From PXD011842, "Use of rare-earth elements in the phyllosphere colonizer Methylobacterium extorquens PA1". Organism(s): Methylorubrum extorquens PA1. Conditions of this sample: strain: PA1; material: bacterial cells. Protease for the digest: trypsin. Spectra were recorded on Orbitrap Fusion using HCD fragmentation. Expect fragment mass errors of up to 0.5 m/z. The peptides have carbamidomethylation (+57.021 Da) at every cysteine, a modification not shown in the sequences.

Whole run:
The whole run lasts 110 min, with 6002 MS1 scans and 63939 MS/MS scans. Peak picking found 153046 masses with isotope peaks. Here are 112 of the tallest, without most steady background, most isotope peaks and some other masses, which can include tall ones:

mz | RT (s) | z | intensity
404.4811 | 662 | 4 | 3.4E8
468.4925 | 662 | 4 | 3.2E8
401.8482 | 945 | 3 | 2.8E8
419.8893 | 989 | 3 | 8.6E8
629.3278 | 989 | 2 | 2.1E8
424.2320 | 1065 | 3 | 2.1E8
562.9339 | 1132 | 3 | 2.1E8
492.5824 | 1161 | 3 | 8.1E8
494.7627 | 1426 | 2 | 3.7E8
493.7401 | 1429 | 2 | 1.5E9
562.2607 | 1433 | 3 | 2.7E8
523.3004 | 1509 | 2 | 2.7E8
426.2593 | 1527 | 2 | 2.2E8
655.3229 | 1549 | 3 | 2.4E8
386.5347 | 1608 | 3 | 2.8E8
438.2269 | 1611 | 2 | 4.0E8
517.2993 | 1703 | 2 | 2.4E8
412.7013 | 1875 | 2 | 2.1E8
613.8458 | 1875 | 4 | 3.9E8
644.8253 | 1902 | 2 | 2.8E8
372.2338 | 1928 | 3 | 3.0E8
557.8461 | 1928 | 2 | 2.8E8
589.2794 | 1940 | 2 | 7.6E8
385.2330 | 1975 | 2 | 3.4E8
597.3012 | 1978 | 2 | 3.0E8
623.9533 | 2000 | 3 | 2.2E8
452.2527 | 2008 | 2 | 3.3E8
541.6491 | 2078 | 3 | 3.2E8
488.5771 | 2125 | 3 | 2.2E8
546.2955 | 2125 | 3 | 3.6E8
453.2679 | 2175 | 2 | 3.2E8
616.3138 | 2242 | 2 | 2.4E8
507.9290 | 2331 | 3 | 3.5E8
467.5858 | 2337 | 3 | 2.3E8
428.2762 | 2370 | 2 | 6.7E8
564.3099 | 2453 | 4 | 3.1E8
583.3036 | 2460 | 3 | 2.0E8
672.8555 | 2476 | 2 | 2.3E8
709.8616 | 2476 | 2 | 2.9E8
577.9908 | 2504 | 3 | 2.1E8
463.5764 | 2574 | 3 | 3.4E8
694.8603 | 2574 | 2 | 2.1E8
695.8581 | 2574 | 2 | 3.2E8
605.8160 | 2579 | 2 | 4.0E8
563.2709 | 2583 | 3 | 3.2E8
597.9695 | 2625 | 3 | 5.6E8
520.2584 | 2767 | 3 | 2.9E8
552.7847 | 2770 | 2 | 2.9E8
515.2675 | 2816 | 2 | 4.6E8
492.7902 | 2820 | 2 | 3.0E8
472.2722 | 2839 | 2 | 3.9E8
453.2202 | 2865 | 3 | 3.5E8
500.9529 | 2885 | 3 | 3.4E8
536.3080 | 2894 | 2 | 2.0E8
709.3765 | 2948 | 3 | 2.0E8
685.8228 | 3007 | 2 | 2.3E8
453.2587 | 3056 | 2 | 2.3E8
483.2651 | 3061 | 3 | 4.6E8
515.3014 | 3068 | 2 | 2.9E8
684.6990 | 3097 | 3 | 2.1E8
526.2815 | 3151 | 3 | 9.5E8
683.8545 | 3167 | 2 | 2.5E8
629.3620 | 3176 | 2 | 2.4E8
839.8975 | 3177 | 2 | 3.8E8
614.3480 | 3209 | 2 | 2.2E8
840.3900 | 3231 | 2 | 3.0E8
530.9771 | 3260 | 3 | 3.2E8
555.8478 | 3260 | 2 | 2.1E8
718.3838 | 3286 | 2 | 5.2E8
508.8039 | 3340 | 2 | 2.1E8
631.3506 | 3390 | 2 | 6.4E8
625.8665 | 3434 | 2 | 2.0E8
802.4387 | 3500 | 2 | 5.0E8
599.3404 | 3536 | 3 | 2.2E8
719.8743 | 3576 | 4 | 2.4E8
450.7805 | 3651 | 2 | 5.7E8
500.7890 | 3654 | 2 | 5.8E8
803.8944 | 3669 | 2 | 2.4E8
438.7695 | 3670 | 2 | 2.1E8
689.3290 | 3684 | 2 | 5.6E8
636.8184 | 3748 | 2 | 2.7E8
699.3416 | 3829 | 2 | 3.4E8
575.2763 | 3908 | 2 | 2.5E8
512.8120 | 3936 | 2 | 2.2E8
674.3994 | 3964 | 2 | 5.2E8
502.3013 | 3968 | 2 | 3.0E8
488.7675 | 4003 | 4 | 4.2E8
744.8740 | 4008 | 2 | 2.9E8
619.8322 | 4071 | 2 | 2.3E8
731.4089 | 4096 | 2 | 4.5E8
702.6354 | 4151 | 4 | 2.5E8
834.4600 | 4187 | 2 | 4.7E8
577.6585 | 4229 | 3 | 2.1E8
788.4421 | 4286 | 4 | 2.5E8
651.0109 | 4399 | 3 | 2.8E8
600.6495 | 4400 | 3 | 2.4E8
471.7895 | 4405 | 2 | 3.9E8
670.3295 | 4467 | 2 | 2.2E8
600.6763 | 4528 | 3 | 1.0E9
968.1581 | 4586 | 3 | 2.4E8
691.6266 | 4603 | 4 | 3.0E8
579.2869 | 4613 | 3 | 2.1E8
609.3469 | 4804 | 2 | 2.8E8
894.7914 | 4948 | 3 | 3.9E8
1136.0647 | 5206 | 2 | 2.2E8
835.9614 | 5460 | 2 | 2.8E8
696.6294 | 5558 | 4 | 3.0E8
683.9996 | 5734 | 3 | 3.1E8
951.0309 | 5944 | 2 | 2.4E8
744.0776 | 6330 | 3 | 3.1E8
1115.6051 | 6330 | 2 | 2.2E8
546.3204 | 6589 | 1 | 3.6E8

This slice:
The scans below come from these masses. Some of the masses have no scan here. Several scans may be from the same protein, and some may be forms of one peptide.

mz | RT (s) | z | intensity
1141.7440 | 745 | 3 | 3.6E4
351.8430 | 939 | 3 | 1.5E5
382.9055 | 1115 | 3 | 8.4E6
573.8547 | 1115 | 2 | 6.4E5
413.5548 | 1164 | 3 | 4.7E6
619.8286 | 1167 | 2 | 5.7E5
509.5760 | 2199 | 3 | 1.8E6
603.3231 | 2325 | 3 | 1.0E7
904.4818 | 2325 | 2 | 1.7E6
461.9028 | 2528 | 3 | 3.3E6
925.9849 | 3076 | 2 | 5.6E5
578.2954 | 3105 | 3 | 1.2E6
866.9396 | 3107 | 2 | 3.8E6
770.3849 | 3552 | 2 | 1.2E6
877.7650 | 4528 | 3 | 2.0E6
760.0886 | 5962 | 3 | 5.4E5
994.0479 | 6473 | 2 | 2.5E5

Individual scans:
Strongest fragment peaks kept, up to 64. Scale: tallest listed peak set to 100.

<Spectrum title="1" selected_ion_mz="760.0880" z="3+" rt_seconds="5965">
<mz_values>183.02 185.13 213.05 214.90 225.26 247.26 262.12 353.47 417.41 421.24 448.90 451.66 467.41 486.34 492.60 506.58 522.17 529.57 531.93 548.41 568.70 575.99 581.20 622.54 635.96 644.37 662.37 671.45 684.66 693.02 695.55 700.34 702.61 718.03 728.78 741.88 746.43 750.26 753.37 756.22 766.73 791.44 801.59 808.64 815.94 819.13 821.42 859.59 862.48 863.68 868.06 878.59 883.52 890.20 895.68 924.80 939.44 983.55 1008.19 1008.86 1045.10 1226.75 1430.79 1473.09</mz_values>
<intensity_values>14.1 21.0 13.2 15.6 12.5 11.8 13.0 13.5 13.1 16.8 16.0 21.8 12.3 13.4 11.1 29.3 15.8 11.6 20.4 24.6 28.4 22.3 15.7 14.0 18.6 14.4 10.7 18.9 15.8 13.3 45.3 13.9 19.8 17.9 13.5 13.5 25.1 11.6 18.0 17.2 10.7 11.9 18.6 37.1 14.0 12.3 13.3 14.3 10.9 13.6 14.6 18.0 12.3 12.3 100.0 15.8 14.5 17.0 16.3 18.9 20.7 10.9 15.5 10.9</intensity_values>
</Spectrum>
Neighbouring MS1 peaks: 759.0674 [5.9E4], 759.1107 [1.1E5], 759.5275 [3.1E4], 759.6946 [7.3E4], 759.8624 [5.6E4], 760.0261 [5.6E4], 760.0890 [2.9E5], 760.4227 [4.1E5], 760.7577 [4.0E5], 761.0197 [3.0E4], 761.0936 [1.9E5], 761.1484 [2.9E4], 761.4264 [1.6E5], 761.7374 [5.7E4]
Sequences that fit:
- YKTIPVVELLNLSINSTMSR (near certain, 99%)
Source protein: Protein-export membrane protein SecF (secF, A0A1S1PA29, Methylorubrum extorquens)
Fragment ions:
b4: 506.58
b11 2+: 635.96
b6-H2O: 684.66
y6: 695.55
b6: 702.61
b7: 801.59
y7: 808.64
y8: 895.68
y9: 1008.86

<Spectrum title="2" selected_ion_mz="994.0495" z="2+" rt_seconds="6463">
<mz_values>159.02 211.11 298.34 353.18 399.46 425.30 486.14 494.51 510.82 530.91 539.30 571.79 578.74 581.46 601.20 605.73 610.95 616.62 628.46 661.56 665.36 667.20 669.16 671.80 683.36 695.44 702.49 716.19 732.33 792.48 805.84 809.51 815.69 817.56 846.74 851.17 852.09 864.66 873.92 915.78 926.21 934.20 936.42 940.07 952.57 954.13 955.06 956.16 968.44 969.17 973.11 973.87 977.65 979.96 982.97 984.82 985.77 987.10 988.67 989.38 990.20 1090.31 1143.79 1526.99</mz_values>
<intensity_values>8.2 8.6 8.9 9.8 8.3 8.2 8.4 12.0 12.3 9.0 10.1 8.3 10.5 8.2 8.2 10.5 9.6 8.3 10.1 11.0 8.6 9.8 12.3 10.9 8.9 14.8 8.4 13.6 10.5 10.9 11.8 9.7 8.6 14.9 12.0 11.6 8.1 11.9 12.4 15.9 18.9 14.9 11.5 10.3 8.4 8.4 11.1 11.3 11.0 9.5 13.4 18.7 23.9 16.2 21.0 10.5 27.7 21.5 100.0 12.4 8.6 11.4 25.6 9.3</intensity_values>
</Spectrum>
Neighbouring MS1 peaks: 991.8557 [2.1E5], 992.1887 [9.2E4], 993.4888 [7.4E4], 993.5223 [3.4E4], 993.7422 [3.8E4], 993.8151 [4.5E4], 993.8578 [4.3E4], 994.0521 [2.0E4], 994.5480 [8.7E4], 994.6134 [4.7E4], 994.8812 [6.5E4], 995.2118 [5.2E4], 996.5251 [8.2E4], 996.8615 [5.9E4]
Sequences that fit:
- TIPVVELLNLSINSTMSR (likely, 70%)
- YRDGITHLGRVLSITER selected as M+1 (long shot, 5%)
Different peptides fit this precursor.
Source protein: Protein-export membrane protein SecF (secF, A0A1S1PA29, Methylorubrum extorquens), if the peptide is right
Fragment ions (top candidate):
y4: 494.51
b5: 510.82
y5: 581.46
y6: 695.44
b9: 979.96

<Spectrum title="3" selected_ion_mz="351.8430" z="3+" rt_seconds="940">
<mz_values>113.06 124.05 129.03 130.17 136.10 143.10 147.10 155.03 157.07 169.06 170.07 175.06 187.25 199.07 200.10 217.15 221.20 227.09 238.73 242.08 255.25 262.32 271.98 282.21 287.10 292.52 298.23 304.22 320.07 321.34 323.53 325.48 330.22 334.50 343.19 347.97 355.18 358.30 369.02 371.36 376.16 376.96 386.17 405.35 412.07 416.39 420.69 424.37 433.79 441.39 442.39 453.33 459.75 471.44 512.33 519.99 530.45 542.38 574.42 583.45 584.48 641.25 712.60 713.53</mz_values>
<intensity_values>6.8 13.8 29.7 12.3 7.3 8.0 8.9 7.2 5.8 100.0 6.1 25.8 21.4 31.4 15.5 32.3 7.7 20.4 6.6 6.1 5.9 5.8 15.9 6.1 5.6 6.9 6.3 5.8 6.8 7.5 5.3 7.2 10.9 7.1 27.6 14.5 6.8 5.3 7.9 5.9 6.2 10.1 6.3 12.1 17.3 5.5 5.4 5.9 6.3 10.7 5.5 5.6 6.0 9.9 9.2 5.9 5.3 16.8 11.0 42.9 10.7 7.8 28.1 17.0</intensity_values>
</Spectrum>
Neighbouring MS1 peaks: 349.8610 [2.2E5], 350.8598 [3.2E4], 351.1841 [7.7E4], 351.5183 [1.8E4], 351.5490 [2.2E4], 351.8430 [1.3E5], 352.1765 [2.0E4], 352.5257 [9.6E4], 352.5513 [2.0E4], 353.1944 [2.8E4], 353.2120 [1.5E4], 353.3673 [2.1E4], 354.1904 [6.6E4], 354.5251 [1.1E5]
Sequences that fit:
- LMPEAAHER (near certain, 99%)
Source protein: O-antigen ligase-related domain-containing protein (TK0001_3573, A0A2N9AS33, Methylorubrum extorquens)
Fragment ions:
y1: 175.06
a2: 217.15
b5 2+: 271.98
y5 2+: 292.52
y2: 304.22
y6-H2O 2+: 347.97
y7 2+: 405.35
y3: 441.39
b4: 471.44
y4: 512.33
b5: 542.38
y5: 583.45
y5 isotope: 584.48
y6: 712.60
y6 isotope: 713.53

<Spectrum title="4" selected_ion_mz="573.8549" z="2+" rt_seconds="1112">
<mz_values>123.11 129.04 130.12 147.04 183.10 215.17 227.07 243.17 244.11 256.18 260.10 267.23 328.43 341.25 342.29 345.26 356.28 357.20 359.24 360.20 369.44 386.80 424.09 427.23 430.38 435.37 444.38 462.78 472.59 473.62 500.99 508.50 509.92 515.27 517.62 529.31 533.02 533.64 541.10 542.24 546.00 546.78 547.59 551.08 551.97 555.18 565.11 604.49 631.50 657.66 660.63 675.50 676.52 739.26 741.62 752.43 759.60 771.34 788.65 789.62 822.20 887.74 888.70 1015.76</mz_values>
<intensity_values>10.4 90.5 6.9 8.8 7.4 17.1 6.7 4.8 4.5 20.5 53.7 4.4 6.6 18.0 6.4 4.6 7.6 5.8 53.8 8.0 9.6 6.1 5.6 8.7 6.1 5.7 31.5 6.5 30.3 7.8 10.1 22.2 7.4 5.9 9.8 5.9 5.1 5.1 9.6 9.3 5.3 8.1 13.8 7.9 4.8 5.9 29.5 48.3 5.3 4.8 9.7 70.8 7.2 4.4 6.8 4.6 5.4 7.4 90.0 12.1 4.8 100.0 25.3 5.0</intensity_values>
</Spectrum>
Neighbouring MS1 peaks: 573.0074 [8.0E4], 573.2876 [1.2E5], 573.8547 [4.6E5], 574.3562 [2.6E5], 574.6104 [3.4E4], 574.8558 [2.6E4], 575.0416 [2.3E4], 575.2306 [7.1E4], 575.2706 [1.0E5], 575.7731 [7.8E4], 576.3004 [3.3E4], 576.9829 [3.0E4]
Sequences that fit:
- MKVIASTLRK (near certain, 99%)
Source protein: Elongation factor P (efp, B7KT38, Methylorubrum extorquens)
Fragment ions:
y1-H2O: 129.04
y1: 147.04
b2-NH3: 243.17
b2: 260.10
b3-H2O: 341.25
b3: 359.24
b3 isotope: 360.20
y8 2+ or a4: 444.38
b4: 472.59
b4 isotope: 473.62
b9 2+: 500.99
y9 2+: 508.50
y4: 517.62
prec-H2O 2+: 565.11
y5: 604.49
y6-H2O: 657.66
y6: 675.50
y6 isotope: 676.52
y7: 788.65
y7 isotope: 789.62
y8: 887.74
y8 isotope: 888.70
y9: 1015.76

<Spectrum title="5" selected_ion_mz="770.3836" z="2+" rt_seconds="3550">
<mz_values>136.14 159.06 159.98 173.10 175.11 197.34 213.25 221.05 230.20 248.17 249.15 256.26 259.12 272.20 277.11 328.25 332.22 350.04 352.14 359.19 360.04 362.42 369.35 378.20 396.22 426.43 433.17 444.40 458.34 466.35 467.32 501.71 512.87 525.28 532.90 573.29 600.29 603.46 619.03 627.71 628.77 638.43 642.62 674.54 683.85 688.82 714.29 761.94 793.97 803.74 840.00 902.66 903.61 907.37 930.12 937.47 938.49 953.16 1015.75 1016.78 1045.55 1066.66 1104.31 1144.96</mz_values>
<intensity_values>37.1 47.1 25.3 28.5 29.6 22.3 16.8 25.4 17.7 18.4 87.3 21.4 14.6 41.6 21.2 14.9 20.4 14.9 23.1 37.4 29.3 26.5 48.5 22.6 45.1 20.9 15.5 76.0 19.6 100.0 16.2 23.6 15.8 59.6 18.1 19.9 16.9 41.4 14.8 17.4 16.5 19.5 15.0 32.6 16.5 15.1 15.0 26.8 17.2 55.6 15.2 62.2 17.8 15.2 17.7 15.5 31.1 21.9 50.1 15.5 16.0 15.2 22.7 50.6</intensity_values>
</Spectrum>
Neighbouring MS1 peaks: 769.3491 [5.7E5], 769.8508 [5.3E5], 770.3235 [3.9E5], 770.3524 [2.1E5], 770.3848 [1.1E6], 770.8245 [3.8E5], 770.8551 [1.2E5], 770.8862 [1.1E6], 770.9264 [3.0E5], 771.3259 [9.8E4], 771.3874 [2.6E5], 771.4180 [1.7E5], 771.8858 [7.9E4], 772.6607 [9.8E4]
Sequences that fit:
- M(+15.99)TFEIVETEPVTK (near certain, 99%)
Source protein: Elongation factor P (efp, B7KT38, Methylorubrum extorquens)
Fragment ions:
a2: 221.05
y2-H2O: 230.20
y2: 248.17
b2: 249.15
b3-H2O: 378.20
b3: 396.22
y4-H2O: 426.43
y4: 444.40
b4: 525.28
y5 or y10 2+: 573.29
b5: 638.43
y6: 674.54
y7: 803.74
y8: 902.66
y8 isotope: 903.61
y9: 1015.75
y9 isotope: 1016.78
y10: 1144.96

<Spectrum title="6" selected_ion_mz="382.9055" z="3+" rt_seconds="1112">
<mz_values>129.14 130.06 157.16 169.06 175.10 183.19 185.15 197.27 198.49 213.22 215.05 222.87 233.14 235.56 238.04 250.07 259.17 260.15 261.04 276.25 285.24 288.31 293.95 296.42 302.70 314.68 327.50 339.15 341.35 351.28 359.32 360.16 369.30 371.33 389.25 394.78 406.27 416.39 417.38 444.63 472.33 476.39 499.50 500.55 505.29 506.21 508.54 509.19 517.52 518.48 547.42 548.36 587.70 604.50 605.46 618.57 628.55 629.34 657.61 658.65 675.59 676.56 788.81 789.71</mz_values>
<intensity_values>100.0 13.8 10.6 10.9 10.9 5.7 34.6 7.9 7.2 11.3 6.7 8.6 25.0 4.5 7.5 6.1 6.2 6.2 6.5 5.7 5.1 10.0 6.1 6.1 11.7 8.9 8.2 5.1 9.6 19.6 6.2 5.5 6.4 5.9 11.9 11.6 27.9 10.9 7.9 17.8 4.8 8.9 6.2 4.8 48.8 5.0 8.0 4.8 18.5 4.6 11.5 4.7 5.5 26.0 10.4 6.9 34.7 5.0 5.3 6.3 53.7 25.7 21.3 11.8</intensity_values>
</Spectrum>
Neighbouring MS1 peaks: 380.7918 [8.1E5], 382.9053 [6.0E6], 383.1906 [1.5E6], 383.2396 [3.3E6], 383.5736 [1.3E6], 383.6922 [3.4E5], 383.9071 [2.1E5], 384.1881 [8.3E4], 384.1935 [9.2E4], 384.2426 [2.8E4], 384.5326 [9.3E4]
Same neutral mass as scan 4, at another charge and at about the same time. Recurring here: scan 4's b3, y4, y5, y6 and y9 2+.
Sequences that fit:
- MKVIASTLRK (near certain, 99%)
Source protein: Elongation factor P (efp, B7KT38, Methylorubrum extorquens)
Fragment ions:
y1-H2O: 129.14
y5 2+: 302.70
b3-H2O: 341.35
b3: 359.32
y7 2+: 394.78
y3: 416.39
y8 2+: 444.63
y9 2+: 508.54
y4: 517.52
y4 isotope: 518.48
y5: 604.50
y5 isotope: 605.46
y6: 675.59
y6 isotope: 676.56

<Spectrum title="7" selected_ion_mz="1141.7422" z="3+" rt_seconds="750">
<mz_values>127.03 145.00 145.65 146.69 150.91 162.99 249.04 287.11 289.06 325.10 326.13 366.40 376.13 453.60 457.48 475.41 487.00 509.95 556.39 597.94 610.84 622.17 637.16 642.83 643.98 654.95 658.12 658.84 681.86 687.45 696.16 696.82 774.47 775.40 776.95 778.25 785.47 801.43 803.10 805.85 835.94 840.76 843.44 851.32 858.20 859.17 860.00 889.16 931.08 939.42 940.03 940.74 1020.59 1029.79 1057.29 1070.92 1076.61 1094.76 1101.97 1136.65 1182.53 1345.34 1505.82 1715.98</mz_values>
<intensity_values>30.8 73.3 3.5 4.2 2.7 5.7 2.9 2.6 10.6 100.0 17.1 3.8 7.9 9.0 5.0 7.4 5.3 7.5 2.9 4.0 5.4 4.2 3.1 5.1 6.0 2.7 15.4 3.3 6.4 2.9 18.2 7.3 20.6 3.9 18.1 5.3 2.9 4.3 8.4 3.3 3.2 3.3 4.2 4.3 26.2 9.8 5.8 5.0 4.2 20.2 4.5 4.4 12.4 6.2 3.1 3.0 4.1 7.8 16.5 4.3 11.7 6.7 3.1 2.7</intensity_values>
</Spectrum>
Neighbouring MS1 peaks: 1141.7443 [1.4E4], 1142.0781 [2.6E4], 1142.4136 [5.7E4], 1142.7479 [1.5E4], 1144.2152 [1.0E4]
Sequences that fit: unassigned

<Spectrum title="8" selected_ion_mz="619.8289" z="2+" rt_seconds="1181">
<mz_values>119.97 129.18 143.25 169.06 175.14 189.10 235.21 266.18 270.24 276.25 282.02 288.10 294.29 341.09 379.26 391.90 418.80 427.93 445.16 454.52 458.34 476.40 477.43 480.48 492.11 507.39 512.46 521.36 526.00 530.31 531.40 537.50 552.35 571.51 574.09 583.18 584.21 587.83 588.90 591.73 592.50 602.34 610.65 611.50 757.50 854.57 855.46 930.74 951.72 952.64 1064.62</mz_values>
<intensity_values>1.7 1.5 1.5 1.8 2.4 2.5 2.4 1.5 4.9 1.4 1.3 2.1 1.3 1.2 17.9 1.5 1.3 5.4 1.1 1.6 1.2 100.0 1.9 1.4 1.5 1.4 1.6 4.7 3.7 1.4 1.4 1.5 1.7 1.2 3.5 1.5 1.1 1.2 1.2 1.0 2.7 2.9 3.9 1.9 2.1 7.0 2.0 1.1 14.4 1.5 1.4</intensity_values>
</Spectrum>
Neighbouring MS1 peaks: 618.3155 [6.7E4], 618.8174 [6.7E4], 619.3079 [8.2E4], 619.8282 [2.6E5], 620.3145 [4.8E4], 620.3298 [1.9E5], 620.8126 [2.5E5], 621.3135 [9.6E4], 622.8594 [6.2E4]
Sequences that fit:
- TSVPPHVSTGTR (near certain, 99%)
Source protein: Elongation factor P (efp, B7KT38, Methylorubrum extorquens)
Fragment ions:
y1: 175.14
b2: 189.10
b3-H2O: 270.24
b3: 288.10
y7 2+: 379.26
y8 2+: 427.93
y9 2+: 476.40
y5: 521.36
y10 2+: 526.00
y7: 757.50
y8: 854.57
y8 isotope: 855.46
y9: 951.72
y9 isotope: 952.64

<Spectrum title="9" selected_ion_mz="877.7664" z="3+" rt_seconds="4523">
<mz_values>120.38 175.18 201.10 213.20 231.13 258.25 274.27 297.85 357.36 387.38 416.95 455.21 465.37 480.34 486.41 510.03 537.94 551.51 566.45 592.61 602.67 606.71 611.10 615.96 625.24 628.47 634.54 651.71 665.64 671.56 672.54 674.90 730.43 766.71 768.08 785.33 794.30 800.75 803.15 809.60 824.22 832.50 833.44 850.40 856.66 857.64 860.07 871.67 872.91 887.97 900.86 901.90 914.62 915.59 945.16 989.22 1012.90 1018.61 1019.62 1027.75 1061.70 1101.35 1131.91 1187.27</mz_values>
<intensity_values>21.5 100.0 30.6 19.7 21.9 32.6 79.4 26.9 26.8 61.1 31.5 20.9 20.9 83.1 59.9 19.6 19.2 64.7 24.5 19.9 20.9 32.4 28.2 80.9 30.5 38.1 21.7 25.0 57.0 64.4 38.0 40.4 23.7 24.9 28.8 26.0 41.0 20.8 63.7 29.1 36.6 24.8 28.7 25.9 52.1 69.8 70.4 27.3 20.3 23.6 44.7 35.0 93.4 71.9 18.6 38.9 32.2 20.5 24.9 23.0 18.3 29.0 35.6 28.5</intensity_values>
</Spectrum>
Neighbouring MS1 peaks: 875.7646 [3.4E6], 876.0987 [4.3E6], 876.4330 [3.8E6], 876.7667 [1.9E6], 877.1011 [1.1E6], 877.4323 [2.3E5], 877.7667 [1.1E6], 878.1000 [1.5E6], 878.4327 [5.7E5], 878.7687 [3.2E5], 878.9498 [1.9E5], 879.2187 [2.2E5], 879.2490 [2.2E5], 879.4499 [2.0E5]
Sequences that fit:
- HTANGFGFGETEVQELGGEGQVLVR (near certain, 99%)
Source protein: Protein-export membrane protein SecF (secF, A0A1S1PA29, Methylorubrum extorquens)
Fragment ions:
b2 2+: 120.38
y1: 175.18
y2: 274.27
y3: 387.38
b8 2+: 416.95
y4: 486.41
b10 2+: 510.03
b12 2+: 625.24
b6: 628.47
y6: 671.56
b15 2+: 803.15
b8: 832.50
y8: 857.64
b17 2+: 887.97
y17 2+: 900.86
y9: 914.62
b10: 1018.61
y10: 1027.75

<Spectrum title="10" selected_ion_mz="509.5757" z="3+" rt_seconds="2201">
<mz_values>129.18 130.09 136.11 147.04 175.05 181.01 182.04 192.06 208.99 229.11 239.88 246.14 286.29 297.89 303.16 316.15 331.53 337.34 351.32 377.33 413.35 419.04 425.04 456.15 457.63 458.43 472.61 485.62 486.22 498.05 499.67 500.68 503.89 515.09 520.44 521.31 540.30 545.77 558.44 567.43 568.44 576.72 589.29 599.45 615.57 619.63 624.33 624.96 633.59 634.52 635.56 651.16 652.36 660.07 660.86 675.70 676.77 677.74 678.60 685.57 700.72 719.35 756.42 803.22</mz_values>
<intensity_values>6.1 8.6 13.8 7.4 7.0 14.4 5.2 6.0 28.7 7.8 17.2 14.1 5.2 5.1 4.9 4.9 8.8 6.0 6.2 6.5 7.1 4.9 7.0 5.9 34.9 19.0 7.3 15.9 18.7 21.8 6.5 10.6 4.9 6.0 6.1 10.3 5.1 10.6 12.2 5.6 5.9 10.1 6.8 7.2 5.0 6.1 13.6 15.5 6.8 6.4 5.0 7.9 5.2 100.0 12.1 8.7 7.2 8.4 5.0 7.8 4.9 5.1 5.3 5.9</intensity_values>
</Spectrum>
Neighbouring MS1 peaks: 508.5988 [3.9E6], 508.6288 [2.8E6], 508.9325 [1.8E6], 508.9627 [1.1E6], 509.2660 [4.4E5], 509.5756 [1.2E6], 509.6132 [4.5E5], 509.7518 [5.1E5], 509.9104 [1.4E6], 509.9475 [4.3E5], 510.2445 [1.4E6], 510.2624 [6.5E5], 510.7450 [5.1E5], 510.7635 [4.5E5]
Sequences that fit:
- AHAAFDASYDFRR (near certain, 99%)
Source protein: Protein-export membrane protein SecF (secF, A0A1S1PA29, Methylorubrum extorquens)
Fragment ions:
immonium Y: 136.11
y1: 175.05
a2: 181.01
b2: 208.99
y3 2+: 239.88
y7 2+: 457.63
b5: 498.05
y10 2+: 624.33
y11 2+: 660.07
y5: 756.42

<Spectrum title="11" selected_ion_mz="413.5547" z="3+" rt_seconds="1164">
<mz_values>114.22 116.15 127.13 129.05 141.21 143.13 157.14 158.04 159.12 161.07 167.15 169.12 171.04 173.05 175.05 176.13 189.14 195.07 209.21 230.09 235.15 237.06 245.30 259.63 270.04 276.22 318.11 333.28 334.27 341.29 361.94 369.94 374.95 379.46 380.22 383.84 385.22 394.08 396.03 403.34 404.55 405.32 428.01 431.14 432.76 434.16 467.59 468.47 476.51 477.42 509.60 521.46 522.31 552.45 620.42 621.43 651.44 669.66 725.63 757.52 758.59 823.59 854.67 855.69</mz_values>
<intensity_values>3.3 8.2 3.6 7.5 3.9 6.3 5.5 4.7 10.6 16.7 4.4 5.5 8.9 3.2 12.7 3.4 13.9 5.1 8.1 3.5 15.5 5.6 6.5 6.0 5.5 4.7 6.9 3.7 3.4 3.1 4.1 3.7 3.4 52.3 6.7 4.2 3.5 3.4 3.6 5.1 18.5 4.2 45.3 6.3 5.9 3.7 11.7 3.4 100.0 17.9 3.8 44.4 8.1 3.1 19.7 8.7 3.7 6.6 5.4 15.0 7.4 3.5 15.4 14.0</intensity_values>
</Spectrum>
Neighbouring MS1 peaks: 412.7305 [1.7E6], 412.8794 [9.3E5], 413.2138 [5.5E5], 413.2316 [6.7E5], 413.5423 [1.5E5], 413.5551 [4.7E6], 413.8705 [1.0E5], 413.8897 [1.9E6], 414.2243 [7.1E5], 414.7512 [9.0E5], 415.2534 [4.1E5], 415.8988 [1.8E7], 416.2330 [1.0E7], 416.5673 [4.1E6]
The same neutral mass as scan 8, at another charge and at about the same time. Recurring here: scan 8's b2, y1, y5, y7, y7 2+, y8, y8 2+ and y9 2+.
Sequences that fit:
- TSVPPHVSTGTR (near certain, 99%)
Source protein: Elongation factor P (efp, B7KT38, Methylorubrum extorquens)
Fragment ions:
a2: 161.07
b2-H2O: 171.04
y1: 175.05
b2: 189.14
y2: 276.22
y3: 333.28
y7 2+: 379.46
b4: 385.22
b8 2+: 403.34
y8 2+: 428.01
y9-H2O 2+: 467.59
y9 2+: 476.51
y5: 521.46
y5 isotope: 522.31
y6: 620.42
y6 isotope: 621.43
y7: 757.52
y7 isotope: 758.59
y8: 854.67

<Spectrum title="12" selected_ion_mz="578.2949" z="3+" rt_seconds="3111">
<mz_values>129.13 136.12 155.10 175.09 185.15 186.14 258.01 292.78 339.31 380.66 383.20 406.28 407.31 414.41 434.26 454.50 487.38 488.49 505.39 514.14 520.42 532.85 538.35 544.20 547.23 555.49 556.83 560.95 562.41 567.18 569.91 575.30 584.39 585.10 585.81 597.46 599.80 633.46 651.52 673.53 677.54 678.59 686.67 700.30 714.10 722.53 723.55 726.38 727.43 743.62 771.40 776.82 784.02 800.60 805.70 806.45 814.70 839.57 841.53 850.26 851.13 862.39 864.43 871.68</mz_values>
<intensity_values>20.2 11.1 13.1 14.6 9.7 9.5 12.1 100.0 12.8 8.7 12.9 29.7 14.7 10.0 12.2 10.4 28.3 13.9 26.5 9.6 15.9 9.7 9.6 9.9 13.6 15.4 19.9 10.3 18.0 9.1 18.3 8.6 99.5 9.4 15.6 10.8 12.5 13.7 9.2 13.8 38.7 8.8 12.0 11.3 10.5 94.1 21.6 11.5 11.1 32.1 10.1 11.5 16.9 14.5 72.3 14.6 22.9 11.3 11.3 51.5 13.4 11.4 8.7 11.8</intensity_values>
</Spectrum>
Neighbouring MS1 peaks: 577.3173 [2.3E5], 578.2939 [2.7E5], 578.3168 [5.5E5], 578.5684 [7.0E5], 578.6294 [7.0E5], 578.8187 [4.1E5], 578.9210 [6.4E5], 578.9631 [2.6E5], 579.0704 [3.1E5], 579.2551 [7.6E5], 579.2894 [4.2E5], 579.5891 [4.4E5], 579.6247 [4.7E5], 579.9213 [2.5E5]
Sequences that fit:
- FPLQAGEQGQTAVMQK (very likely, 90%)
Source protein: Protein-export membrane protein SecF (secF, A0A1S1PA29, Methylorubrum extorquens)
Fragment ions:
y3: 406.28
y4: 505.39
b6-NH3: 597.46
y6: 677.54
y6 isotope: 678.59
b7: 743.62
y7: 805.70
b8: 871.68

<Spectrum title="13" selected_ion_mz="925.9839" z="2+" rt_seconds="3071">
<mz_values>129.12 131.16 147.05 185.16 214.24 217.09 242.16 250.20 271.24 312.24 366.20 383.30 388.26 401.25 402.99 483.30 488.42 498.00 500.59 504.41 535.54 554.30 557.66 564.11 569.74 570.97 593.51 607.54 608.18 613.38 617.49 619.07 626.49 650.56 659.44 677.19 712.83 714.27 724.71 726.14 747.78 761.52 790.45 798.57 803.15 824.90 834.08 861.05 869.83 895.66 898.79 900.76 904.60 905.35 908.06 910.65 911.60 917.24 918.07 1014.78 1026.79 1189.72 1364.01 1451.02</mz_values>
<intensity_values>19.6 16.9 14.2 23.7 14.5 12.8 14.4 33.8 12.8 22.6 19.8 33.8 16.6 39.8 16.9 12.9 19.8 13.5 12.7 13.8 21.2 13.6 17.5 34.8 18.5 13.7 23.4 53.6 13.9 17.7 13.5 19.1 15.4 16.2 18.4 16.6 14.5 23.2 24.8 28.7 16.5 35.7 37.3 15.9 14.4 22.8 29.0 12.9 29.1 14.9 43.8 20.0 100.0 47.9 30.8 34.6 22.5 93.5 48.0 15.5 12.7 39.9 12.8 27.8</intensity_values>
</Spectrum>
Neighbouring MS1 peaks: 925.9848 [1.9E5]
Sequences that fit:
- (+43.01)-GQTASSSYKPALLSNGVK (very likely, 85%)
Source protein: Elongation factor P (efp, B7KT38, Methylorubrum extorquens)
Fragment ions:
y1-H2O: 129.12
y1: 147.05
b3-H2O: 312.24
b4-H2O: 383.30
b4: 401.25
b5: 488.42
y5: 504.41
y6: 617.49
y14 2+: 726.14
y15 2+: 761.52
y9: 898.79
prec-H2O 2+: 917.24
y10: 1026.79
y11: 1189.72
y13: 1364.01
y14: 1451.02

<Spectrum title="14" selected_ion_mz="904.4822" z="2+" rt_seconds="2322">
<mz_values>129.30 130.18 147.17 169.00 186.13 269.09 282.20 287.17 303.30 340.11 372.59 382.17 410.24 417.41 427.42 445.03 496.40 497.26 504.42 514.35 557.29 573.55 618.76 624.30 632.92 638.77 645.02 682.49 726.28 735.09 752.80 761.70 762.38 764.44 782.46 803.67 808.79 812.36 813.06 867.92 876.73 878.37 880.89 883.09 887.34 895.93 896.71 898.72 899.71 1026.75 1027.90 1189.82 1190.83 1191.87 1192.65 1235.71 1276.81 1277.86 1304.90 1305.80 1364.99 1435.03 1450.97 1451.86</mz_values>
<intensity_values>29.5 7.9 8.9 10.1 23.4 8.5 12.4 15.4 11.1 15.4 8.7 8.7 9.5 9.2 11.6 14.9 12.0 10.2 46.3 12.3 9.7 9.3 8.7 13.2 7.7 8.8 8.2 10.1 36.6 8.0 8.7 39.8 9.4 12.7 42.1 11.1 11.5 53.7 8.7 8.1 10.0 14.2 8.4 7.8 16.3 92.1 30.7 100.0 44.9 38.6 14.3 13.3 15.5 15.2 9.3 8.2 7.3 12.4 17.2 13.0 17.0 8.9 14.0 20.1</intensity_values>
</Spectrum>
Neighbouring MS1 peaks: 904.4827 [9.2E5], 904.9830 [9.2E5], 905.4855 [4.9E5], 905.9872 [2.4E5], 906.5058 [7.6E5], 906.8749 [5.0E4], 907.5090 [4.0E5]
Against scan 13, this peptide measures about 43.00 Da lighter. Recurring here: that scan's y1, y5, y9, y10, y11, y14, y14 2+ and y15 2+.
Sequences that fit:
- GQTASSSYKPALLSNGVK (near certain, 99%)
Source protein: Elongation factor P (efp, B7KT38, Methylorubrum extorquens)
Fragment ions:
y1-H2O: 129.30
y1: 147.17
b2-NH3: 169.00
b2: 186.13
b3-H2O: 269.09
b3: 287.17
y3: 303.30
b4-H2O: 340.11
y4: 417.41
b5-H2O: 427.42
y5: 504.42
b6-H2O: 514.35
y13 2+: 682.49
y14 2+: 726.28
y15 2+: 761.70
b8-H2O: 764.44
b8: 782.46
y16 2+: 812.36
prec-H2O 2+: 895.93
y9: 898.72
y9 isotope: 899.71
y10: 1026.75
y10 isotope: 1027.90
y11: 1189.82
b13: 1304.90
b13 isotope: 1305.80
y14: 1450.97

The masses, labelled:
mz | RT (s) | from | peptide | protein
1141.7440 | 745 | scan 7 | no label | -
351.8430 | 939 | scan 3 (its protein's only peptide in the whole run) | LMPEAAHER | O-antigen ligase-related domain-containing protein (A0A2N9AS33) (rests on one peptide)
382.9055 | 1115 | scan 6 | MKVIASTLRK | efp
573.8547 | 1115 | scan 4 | MKVIASTLRK | efp
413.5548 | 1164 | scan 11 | TSVPPHVSTGTR | efp
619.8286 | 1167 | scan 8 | TSVPPHVSTGTR | efp
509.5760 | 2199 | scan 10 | AHAAFDASYDFRR | secF
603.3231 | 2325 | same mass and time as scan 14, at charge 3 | GQTASSSYKPALLSNGVK | efp
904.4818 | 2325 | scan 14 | GQTASSSYKPALLSNGVK | efp
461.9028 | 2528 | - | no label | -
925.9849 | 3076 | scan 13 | (+43.01)-GQTASSSYKPALLSNGVK | efp
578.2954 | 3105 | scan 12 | FPLQAGEQGQTAVMQK | secF
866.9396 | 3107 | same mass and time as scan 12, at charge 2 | FPLQAGEQGQTAVMQK | secF
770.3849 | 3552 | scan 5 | M(+15.99)TFEIVETEPVTK | efp
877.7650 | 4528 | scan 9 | HTANGFGFGETEVQELGGEGQVLVR | secF
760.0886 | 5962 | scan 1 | YKTIPVVELLNLSINSTMSR | secF
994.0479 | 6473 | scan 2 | TIPVVELLNLSINSTMSR (uncertain) | secF, if the peptide is right

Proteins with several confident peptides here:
- Scans 1, 9, 10 and 12: 4 peptides of Protein-export membrane protein SecF (secF, A0A1S1PA29, Methylorubrum extorquens). These scans cover residues 71-124 and 222-241 of its 314 residues. Scan 2 may belong here too.
- Scans 4, 5, 6, 8, 11, 13 and 14: 4 peptides of Elongation factor P (efp, B7KT38, Methylorubrum extorquens). These scans cover residues 1-10 and 130-172 of its 188 residues.